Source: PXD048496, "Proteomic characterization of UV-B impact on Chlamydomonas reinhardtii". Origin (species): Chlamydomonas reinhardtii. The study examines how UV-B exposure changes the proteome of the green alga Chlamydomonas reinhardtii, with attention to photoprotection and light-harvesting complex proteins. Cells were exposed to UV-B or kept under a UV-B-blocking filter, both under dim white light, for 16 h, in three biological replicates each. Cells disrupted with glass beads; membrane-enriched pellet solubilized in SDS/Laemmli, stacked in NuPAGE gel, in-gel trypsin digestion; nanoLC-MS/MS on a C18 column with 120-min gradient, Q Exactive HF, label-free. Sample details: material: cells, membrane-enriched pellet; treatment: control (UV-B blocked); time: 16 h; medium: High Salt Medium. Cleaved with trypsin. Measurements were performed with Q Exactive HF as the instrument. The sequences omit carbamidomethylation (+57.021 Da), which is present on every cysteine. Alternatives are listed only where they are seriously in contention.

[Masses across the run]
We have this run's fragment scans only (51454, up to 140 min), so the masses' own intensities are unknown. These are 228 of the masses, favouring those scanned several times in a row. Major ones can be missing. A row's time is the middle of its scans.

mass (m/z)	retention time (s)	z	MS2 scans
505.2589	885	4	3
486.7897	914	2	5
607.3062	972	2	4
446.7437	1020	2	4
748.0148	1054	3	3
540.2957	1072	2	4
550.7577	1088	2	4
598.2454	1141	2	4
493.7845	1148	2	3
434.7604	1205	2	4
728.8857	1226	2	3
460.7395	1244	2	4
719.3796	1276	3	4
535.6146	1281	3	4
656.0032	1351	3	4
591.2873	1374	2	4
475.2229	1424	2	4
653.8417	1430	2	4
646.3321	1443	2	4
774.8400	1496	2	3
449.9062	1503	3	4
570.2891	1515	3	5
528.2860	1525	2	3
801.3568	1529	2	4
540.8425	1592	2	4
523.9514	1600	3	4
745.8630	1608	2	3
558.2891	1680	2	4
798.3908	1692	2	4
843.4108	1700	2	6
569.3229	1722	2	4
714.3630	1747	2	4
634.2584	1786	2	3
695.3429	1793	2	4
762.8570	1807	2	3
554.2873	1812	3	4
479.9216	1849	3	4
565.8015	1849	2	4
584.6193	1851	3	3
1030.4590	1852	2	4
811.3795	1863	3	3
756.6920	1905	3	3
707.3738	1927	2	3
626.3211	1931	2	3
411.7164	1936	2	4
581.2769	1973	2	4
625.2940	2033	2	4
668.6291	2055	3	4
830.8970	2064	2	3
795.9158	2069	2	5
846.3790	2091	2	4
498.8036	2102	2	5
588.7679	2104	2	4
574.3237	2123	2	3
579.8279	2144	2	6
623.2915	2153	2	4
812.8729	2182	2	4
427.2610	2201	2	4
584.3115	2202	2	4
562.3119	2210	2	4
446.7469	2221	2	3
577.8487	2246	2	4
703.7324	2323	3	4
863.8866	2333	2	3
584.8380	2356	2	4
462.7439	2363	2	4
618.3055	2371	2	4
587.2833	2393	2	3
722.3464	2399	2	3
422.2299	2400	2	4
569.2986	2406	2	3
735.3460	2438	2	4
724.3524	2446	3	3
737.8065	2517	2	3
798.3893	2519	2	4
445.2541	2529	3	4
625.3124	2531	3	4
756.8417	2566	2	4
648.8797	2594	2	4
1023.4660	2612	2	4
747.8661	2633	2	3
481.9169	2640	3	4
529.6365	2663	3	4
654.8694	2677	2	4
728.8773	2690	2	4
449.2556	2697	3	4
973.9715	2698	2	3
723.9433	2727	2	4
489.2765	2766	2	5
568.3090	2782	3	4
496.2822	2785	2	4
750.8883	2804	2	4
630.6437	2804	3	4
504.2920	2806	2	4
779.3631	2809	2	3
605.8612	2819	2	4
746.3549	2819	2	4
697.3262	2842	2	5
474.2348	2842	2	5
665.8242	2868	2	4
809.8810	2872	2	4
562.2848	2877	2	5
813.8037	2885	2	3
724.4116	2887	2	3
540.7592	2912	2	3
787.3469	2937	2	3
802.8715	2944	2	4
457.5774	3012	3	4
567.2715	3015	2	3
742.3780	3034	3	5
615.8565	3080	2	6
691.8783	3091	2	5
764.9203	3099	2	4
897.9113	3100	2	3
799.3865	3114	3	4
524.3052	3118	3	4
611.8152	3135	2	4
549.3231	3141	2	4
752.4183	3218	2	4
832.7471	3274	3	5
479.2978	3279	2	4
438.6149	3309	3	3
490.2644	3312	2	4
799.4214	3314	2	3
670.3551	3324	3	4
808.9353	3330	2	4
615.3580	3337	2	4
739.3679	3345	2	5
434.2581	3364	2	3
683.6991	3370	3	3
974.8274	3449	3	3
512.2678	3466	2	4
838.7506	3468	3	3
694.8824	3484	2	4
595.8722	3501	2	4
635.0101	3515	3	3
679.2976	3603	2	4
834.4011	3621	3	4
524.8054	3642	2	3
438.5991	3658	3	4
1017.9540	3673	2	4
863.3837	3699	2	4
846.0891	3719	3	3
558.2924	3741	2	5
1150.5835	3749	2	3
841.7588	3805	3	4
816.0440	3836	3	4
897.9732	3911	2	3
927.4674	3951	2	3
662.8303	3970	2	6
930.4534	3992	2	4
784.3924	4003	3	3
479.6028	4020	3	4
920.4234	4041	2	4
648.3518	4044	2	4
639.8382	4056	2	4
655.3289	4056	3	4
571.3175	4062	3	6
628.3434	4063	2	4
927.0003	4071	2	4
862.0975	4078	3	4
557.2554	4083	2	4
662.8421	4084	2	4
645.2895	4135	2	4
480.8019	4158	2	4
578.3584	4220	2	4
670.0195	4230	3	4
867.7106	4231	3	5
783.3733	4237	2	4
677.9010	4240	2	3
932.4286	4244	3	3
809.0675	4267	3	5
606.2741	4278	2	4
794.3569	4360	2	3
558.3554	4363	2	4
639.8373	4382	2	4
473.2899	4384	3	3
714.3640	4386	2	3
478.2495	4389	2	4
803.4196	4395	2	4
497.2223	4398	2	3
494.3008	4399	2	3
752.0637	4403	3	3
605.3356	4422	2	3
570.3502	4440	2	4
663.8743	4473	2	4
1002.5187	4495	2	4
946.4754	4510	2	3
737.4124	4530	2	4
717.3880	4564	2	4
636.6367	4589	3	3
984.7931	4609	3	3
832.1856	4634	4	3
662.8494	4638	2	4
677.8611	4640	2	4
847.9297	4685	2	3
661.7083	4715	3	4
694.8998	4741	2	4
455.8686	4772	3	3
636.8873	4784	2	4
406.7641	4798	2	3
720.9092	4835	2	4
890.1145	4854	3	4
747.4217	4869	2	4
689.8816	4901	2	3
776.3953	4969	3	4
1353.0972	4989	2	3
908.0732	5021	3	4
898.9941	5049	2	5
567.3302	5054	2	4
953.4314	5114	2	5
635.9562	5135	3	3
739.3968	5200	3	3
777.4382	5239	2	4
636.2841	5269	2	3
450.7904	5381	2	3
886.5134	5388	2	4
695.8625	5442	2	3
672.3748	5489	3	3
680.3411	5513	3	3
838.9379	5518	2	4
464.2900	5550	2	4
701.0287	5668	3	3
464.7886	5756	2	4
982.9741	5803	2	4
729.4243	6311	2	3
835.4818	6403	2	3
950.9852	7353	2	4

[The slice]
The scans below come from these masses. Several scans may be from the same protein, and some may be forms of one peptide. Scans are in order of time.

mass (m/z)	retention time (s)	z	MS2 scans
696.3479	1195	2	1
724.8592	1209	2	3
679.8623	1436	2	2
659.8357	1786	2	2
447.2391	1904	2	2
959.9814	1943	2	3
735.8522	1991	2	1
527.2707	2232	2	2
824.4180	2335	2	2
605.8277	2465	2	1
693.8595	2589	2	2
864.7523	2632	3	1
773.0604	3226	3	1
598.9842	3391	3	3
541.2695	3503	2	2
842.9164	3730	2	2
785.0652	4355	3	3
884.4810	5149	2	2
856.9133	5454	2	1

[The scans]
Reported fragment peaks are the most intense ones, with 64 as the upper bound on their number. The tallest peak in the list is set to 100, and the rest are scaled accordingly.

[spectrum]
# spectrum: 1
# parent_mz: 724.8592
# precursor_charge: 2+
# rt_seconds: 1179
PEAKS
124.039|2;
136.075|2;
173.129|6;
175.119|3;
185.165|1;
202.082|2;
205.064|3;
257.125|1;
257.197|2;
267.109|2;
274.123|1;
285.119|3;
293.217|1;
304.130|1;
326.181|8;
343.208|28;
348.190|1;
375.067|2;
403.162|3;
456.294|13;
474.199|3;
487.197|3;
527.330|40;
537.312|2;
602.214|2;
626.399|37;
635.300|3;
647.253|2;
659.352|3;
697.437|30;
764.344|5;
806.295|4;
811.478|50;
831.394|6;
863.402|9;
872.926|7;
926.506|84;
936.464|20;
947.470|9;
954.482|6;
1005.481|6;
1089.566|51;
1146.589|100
Ranked matches:
1. GGSTGYDNAVALPAR 99%
Identified fragments: y1 (175.119); y3 (343.208); y4 (456.294); y5 (527.330); y6 (626.399); y7 (697.437); y8 (811.478); y9 (926.506); y10 (1089.566); y11 (1146.589); b3 (202.082); y3-NH3 (326.181); b4-H2O (285.119); b9-NH3 (806.295); Imm-Y (136.075)

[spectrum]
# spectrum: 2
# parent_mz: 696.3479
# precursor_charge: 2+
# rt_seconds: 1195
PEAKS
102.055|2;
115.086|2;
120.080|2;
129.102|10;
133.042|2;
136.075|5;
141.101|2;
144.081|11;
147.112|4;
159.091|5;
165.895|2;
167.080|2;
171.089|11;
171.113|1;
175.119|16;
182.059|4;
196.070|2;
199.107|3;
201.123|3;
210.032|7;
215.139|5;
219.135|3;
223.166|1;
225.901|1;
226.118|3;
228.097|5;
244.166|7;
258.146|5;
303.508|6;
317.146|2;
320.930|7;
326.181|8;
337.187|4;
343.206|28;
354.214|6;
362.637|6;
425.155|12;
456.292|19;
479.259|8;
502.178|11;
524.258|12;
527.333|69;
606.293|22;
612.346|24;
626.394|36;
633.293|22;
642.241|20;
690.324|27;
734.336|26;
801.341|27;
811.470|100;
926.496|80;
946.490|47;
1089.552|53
Relative to scan 1, this peptide measures about 57.02 Da lighter. Shared peaks include that scan's y1, y3, y4, y5, y6, y8, y9 and y10.
Ranked matches:
1. GSTGYDNAVALPAR 99%
Identified fragments: y1 (175.119); y3 (343.206); y4 (456.292); y5 (527.333); y6 (626.394); y8 (811.470); y9 (926.496); y10 (1089.552); y3-NH3 (326.181); b3-H2O (228.097); AV internal (171.113); Imm-Y (136.075)

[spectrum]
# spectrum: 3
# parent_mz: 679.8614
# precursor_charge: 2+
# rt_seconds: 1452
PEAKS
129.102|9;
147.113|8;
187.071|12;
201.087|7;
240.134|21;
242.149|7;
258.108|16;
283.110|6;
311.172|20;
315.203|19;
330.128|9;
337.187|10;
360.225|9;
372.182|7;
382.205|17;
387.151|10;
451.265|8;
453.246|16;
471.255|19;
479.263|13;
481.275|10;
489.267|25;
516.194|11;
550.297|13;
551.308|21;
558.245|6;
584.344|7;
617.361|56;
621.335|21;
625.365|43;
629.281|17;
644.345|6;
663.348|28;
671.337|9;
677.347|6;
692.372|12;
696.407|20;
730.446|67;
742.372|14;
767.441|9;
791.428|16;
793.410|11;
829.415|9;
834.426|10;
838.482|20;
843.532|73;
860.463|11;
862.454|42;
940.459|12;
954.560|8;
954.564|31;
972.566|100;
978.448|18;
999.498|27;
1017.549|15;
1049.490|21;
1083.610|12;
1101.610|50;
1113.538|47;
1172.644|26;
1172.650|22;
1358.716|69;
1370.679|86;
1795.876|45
Ranked matches:
1. ADAEELLKENVK 99%
Identified fragments: y1 (147.113); y3 (360.225); y4 (489.267); y5 (617.361); y6 (730.446); y7 (843.532); y8 (972.566); y9 (1101.610); y9++ (551.308); y10 (1172.650); y11++ (644.345); b2 (187.071); b3 (258.108); b4 (387.151); b5 (516.194); b6 (629.281); b9 (999.498); b10 (1113.538); y1-H2O (129.102); y4-H2O (471.255); y8-H2O (954.560); y9-H2O (1083.610); parent (1358.716); AE internal (201.087); AEE internal (330.128)

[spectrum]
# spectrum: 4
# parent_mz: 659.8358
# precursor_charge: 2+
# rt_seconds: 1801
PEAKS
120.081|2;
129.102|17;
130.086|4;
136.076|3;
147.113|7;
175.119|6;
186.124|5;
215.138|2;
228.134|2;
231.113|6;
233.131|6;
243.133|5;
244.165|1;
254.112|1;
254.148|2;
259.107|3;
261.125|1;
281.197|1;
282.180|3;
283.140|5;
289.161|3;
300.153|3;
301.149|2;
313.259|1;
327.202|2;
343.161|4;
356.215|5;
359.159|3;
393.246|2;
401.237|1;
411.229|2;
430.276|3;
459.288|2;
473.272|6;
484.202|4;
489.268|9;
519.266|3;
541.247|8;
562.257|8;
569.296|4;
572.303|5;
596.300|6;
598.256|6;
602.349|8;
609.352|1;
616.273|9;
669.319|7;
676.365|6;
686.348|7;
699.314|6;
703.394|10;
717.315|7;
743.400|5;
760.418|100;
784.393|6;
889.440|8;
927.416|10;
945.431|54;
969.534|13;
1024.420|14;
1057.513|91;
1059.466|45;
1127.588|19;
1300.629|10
Ranked matches:
1. [-17.0265]-QFDGKGTLDNIK 99%
Identified fragments: y1 (147.113); y4 (489.268); y5 (602.349); y6 (703.394); y7 (760.418); y9++ (473.272); b2 (259.107); b6 (616.273); b7 (717.315); b7++ (359.159); b9 (945.431); b10 (1059.466); y1-H2O (129.102); y1-NH3 (130.086); y7-NH3 (743.400); b5-H2O (541.247); b6-H2O (598.256); b7-H2O (699.314); b9-H2O (927.416); a2 (231.113); GK internal (186.124); TL internal (215.138); NI internal (228.134); DGK internal (301.149); LDN internal (343.161); Imm-F (120.081)

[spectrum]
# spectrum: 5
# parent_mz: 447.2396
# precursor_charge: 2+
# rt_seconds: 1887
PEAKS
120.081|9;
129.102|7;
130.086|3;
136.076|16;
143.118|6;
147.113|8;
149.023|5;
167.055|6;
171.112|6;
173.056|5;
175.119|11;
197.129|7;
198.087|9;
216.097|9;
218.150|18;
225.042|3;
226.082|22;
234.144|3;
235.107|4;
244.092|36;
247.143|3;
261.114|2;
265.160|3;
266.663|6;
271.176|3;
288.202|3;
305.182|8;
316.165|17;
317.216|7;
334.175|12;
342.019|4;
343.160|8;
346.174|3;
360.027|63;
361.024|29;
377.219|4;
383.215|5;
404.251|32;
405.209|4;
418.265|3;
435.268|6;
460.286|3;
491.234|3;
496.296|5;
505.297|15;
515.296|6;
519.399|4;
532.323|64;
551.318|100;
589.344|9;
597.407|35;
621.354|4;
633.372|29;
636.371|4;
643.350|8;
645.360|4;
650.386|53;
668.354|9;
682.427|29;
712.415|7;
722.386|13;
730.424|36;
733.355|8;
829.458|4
Ranked matches:
1. [+27.9949]-GSAVFSVAK 85%
2. anything else 15%
Identified fragments: y1 (147.113); y2 (218.150); y3 (317.216); y4 (404.251); y5 (551.318); y6 (650.386); b2 (173.056); b3 (244.092); b4 (343.160); y1-H2O (129.102); y1-NH3 (130.086); b3-H2O (226.082); a3 (216.097); VFS-H2O internal (316.165); VFS internal (334.175); Imm-F (120.081)

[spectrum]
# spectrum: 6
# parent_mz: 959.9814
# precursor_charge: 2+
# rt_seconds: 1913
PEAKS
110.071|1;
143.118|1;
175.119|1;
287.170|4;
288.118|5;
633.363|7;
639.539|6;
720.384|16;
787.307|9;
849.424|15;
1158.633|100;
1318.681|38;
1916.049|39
Ranked matches:
1. GSGIANTCPVLESGTTNLK 90%
Identified fragments: y6 (633.363); y7 (720.384); y8 (849.424); y11 (1158.633); y12 (1318.681)

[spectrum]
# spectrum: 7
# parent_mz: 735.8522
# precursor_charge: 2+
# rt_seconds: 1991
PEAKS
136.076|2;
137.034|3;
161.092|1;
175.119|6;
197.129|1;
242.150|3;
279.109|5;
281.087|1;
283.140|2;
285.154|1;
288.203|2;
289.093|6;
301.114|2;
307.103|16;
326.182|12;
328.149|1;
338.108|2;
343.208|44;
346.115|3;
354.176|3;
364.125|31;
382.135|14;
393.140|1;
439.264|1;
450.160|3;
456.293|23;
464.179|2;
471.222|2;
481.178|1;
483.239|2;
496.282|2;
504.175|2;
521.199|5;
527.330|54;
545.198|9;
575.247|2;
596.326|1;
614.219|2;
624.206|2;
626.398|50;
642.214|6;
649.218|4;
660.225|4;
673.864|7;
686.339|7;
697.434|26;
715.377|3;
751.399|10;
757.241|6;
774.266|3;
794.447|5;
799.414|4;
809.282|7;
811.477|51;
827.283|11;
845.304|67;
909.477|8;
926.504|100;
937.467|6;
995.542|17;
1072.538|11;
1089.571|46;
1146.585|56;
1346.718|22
Ranked matches: unidentified

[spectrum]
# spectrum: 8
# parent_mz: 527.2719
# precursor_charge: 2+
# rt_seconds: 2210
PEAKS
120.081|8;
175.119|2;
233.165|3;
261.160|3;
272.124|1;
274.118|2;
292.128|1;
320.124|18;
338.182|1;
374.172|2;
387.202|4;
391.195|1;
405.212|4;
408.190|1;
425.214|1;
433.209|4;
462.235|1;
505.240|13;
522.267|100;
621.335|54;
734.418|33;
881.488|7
Ranked matches:
1. GDFLVPSYR 99%
Identified fragments: y1 (175.119); y2 (338.182); y3 (425.214); y4 (522.267); y5 (621.335); y6 (734.418); y7 (881.488); b3 (320.124); b4 (433.209); y3-NH3 (408.190); y4-NH3 (505.240); a3 (292.128); a4 (405.212); FL-CO internal (233.165); FL internal (261.160); Imm-F (120.081)

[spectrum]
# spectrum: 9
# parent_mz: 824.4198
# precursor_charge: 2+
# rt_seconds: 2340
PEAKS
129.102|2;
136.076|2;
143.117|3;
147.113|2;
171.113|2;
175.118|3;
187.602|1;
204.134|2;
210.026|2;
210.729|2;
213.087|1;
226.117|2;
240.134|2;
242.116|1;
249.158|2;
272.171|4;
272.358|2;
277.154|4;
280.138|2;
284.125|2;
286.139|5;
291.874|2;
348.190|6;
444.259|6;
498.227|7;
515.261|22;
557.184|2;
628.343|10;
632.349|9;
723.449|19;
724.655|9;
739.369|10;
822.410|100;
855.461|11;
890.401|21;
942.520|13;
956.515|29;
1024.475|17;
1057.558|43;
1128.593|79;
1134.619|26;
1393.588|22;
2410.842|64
Ranked matches:
1. GIDYAATTVQLPGGER 99%
Identified fragments: y1 (175.118); y5 (515.261); y6 (628.343); y8 (855.461); y9 (956.515); y10 (1057.558); y11 (1128.593); y14++ (739.369); b2 (171.113); b3 (286.139); y5-NH3 (498.227); a2 (143.117); Imm-Y (136.076)

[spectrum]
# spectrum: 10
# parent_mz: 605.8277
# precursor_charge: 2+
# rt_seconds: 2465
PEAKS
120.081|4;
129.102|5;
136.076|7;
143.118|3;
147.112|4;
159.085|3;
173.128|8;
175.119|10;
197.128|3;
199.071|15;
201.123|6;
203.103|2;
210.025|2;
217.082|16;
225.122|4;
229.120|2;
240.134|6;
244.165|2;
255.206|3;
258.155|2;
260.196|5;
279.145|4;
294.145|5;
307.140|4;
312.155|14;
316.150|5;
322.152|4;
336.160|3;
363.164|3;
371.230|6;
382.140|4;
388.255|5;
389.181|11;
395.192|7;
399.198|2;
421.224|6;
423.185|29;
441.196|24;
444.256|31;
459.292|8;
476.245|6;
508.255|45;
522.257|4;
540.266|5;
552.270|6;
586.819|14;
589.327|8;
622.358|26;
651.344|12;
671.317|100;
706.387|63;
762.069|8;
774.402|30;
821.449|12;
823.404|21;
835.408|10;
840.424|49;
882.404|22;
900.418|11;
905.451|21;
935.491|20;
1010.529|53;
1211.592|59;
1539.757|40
Ranked matches:
1. VTGLW[+31.9898]YAQLK 90%
Identified fragments: y1 (147.112); y2 (260.196); y3 (388.255); y4 (459.292); y5 (622.358); y6 (840.424); y8 (1010.529); b2 (201.123); b4 (371.230); b7 (823.404); y1-H2O (129.102); b3-H2O (240.134); a2 (173.128); YAQ internal (363.164); GLW[+31.9898] internal (389.181); Imm-Y (136.076)

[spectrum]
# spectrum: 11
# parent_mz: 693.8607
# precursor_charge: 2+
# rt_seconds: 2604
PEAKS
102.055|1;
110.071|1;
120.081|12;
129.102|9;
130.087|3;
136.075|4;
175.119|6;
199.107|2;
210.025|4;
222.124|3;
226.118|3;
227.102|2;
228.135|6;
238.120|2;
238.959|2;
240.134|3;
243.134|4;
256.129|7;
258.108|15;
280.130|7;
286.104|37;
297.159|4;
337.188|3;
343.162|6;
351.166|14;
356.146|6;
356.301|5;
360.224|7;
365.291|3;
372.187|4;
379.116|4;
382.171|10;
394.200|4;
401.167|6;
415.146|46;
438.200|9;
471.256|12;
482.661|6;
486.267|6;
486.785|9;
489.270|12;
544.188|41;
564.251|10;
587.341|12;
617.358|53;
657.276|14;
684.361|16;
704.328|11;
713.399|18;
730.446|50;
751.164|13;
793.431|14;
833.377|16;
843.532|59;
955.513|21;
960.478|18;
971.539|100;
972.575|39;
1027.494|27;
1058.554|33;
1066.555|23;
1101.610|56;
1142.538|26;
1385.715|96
Relative to scan 3, the neutral mass is about 28.00 Da heavier. The peaks in common include scan 3's y3, y4, y5, y6, y7, y8 and y9. Shifted by that mass: that scan's b3 to 286.104, b4 to 415.146, b5 to 544.188, b6 to 657.276, b9 to 1027.494.
Ranked matches:
1. [+27.9949]-ADAEELLKENVK 90%
Identified fragments: y3 (360.224); y4 (489.270); y5 (617.358); y6 (730.446); y7 (843.532); y8 (972.575); y8++ (486.785); y9 (1101.610); b3 (286.104); b4 (415.146); b5 (544.188); b6 (657.276); b9 (1027.494); y1-H2O (129.102); y1-NH3 (130.087); y4-H2O (471.256); a3 (258.108); EL internal (243.134); ENV internal (343.162); KEN internal (372.187); Imm-E (102.055)

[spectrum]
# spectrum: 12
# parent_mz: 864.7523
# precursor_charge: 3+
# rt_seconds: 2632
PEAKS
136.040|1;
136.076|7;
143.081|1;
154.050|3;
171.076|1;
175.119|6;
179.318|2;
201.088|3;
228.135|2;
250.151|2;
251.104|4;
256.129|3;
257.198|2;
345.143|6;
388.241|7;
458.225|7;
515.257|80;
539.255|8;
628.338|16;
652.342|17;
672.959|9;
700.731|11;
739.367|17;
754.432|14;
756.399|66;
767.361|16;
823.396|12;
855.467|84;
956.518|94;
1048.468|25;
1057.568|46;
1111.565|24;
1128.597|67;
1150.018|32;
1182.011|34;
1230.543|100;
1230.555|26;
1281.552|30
Compared with scan 9, the neutral mass is about 944.41 Da heavier. The peaks in common include that scan's y1, y5, y6, y8, y9, y10, y11 and y14++. Shifted by that mass: scan 9's b3 to 1230.543 (b12 here).
Ranked matches:
1. GSAELKEDDGIDYAATTVQLPGGER 99%
Identified fragments: y1 (175.119); y5 (515.257); y6 (628.338); y7 (756.399); y8 (855.467); y9 (956.518); y10 (1057.568); y11 (1128.597); y14++ (739.367); b4 (345.143); b5 (458.225); b12 (1230.543); y11-NH3 (1111.565); AA internal (143.081); AE internal (201.088); VQ internal (228.135); Imm-Y (136.076)

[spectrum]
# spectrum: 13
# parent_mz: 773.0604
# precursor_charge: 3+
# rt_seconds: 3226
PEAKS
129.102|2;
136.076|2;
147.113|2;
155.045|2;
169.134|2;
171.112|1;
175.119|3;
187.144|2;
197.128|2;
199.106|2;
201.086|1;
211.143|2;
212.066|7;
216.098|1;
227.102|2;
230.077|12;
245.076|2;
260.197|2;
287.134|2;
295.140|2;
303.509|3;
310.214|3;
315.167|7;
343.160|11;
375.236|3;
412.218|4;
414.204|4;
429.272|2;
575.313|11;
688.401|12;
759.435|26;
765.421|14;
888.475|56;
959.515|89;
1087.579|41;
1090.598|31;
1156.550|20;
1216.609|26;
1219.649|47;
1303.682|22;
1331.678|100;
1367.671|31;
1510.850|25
Ranked matches:
1. [+27.9949]-GSGIANTCPVLESGTTNLKELK 40%
2. anything else 60%
Identified fragments: y1 (147.113); y2 (260.197); y10 (1090.598); y11 (1219.649); b3 (230.077); b4 (343.160); y1-H2O (129.102); y14-H2O (1510.850); b2-H2O (155.045); b3-H2O (212.066); a4 (315.167); ANT internal (287.134); PVL internal (310.214)

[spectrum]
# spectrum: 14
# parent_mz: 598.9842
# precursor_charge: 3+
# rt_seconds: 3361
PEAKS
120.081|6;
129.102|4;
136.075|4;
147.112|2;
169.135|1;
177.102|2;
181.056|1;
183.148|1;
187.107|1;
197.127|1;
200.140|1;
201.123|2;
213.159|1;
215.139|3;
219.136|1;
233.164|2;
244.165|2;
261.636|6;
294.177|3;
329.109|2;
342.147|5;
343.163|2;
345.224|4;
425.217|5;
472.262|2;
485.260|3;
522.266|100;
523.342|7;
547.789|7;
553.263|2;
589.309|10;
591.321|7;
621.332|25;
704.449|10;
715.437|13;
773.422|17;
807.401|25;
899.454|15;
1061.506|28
Compared with scan 8, the neutral mass is about 741.40 Da heavier. Shared peaks include scan 8's y3, y4 and y5. Moved by the same mass: that scan's b3 to 1061.506 (b10 here).
Ranked matches:
1. GTLDNIKGDFLVPSYR 90%
Identified fragments: y3 (425.217); y4 (522.266); y4++ (261.636); y5 (621.332); y10++ (591.321); b10 (1061.506); a3 (244.165); VP-CO internal (169.135); VP internal (197.127); LV internal (213.159); TL internal (215.139); LDN internal (343.163); Imm-F (120.081); Imm-Y (136.075)

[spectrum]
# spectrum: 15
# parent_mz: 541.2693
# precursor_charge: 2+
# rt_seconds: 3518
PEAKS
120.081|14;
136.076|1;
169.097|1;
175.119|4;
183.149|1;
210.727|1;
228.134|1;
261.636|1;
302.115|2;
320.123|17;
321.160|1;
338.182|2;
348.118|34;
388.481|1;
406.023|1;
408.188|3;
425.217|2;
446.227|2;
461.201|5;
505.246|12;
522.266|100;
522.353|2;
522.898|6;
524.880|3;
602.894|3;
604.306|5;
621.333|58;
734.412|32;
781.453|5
Relative to scan 8, this peptide measures about 27.99 Da heavier. Shared peaks include scan 8's y1, y2, y3, y4, y5 and y6. Moved by the same mass: scan 8's b3 to 348.118, b4 to 461.201.
Ranked matches:
1. [+27.9949]-GDFLVPSYR 90%
Identified fragments: y1 (175.119); y2 (338.182); y3 (425.217); y4 (522.266); y4++ (261.636); y5 (621.333); y6 (734.412); b3 (348.118); b4 (461.201); y3-NH3 (408.188); y4-NH3 (505.246); y5-NH3 (604.306); a3 (320.123); Imm-F (120.081); Imm-Y (136.076)

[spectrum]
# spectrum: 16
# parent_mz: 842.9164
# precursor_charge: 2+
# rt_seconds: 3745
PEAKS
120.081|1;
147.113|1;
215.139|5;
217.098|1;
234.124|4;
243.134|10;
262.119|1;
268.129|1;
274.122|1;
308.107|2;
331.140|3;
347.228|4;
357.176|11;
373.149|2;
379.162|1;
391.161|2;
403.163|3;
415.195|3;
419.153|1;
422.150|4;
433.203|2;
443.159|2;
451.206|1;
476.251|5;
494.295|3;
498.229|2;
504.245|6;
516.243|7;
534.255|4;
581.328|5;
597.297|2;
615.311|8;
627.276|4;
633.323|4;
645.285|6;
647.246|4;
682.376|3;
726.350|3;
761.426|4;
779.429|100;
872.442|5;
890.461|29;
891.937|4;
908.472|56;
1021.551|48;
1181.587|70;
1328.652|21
Ranked matches:
1. LENFCIEPTSFTVK 99%
Identified fragments: y1 (147.113); y3 (347.228); y4 (494.295); y5 (581.328); y6 (682.376); y7 (779.429); y8 (908.472); y9 (1021.551); y10 (1181.587); y11 (1328.652); b2 (243.134); b3 (357.176); b4 (504.245); y8-H2O (890.461); b5-NH3 (647.246); a2 (215.139); a4 (476.251); NF-CO internal (234.124); NF internal (262.119); CI internal (274.122); FC internal (308.107); ENF-H2O internal (373.149); ENF internal (391.161); CIE internal (403.163); NFC internal (422.150); PTSFT internal (534.255); PTSFTV internal (633.323); Imm-F (120.081)

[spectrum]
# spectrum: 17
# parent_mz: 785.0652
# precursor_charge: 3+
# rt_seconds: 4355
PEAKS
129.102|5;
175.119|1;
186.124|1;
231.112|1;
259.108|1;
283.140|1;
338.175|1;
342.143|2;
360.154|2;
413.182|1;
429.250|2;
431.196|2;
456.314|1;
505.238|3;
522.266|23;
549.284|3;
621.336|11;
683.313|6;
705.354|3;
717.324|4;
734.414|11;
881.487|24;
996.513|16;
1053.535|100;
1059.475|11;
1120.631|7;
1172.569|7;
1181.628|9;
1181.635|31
Relative to scan 4, this peptide measures about 1034.52 Da heavier. Recurring here: that scan's b2, b7 and b10. Moved by the same mass: that scan's y1 to 1181.628 (y10 here).
Ranked matches:
1. [-17.0265]-QFDGKGTLDNIKGDFLVPSYR 99%
Identified fragments: y1 (175.119); y4 (522.266); y5 (621.336); y6 (734.414); y7 (881.487); y8 (996.513); y9 (1053.535); y10 (1181.628); b2 (259.108); b7 (717.324); b10 (1059.475); b11 (1172.569); y4-NH3 (505.238); a2 (231.112); GK internal (186.124)

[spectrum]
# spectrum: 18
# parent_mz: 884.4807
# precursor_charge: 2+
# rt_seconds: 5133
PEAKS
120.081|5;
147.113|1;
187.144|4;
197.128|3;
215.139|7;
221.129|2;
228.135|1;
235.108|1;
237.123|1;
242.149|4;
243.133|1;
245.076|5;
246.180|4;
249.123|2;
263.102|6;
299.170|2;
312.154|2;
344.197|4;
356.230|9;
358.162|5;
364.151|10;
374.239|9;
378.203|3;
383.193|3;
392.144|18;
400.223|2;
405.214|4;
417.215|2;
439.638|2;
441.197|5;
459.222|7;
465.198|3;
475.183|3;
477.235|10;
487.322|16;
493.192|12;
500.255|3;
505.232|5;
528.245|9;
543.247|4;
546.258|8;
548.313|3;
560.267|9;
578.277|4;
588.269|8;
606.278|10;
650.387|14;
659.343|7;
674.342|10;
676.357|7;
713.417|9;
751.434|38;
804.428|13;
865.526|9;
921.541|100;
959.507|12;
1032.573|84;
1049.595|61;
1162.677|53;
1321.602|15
Ranked matches:
1. LTFDEIQGLTYLQVK 99%
Identified fragments: y1 (147.113); y2 (246.180); y3 (374.239); y4 (487.322); y5 (650.387); y6 (751.434); y8 (921.541); y9 (1049.595); y10 (1162.677); b2 (215.139); b4 (477.235); b5 (606.278); y3-H2O (356.230); y9-NH3 (1032.573); b2-H2O (197.128); b3-H2O (344.197); b4-H2O (459.222); b5-H2O (588.269); a2 (187.144); TF-CO internal (221.129); QV internal (228.135); FD-CO internal (235.108); IQ internal (242.149); EI internal (243.133); DE internal (245.076); TF internal (249.123); FD internal (263.102); IQG internal (299.170); DEI internal (358.162); TFD internal (364.151); LTY internal (378.203); FDE internal (392.144); YLQ internal (405.214); TFDE internal (493.192); FDEI internal (505.232); Imm-F (120.081)

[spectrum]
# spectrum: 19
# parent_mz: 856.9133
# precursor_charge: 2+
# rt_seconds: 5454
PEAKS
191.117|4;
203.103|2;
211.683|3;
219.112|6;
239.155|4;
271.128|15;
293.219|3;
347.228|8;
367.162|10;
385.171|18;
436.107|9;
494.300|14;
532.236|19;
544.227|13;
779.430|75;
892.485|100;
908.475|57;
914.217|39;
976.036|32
Against scan 16, this peptide measures about 27.99 Da heavier. The peaks in common include scan 16's y3, y4, y7 and y8. Moved by the same mass: scan 16's b2 to 271.128, b3 to 385.171, b4 to 532.236.
Ranked matches:
1. [+27.9949]-LENFCIEPTSFTVK 85%
2. anything else 15%
Identified fragments: y3 (347.228); y4 (494.300); y7 (779.430); y8 (908.475); b2 (271.128); b3 (385.171); b4 (532.236); b3-H2O (367.162)

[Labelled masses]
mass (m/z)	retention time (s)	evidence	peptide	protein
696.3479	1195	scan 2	GSTGYDNAVALPAR	PSBO
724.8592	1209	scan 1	GGSTGYDNAVALPAR	PSBO
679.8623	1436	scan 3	ADAEELLKENVK	PSBO
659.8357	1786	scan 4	[-17.0265]-QFDGKGTLDNIK	a variant or close relative of PSBO
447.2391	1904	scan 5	[+27.9949]-GSAVFSVAK	PSBO
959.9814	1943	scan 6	GSGIANTCPVLESGTTNLK	PSBO
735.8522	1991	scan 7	unassigned	-
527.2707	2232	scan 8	GDFLVPSYR	PSBO
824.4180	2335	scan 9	GIDYAATTVQLPGGER	PSBO
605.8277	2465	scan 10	VTGLW[+31.9898]YAQLK	PSBO
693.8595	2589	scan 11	[+27.9949]-ADAEELLKENVK	PSBO
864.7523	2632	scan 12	GSAELKEDDGIDYAATTVQLPGGER	PSBO
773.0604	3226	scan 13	[+27.9949]-GSGIANTCPVLESGTTNLKELK (only a guess)	PSBO, if the peptide is right
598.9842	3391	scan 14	GTLDNIKGDFLVPSYR	a variant or close relative of PSBO
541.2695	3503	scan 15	[+27.9949]-GDFLVPSYR	PSBO
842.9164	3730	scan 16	LENFCIEPTSFTVK	PSBO
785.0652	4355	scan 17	[-17.0265]-QFDGKGTLDNIKGDFLVPSYR	a variant or close relative of PSBO
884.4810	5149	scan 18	LTFDEIQGLTYLQVK	PSBO
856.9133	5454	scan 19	[+27.9949]-LENFCIEPTSFTVK	PSBO

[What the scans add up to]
- Scans 1, 2, 3, 4, 5, 6, 8, 9, 10, 11, 12, 14, 15, 16, 17, 18 and 19: 14 peptides of Oxygen-evolving enhancer protein 1, chloroplastic (PSBO, P12853) or of its close relatives. Scan 13 may belong here too.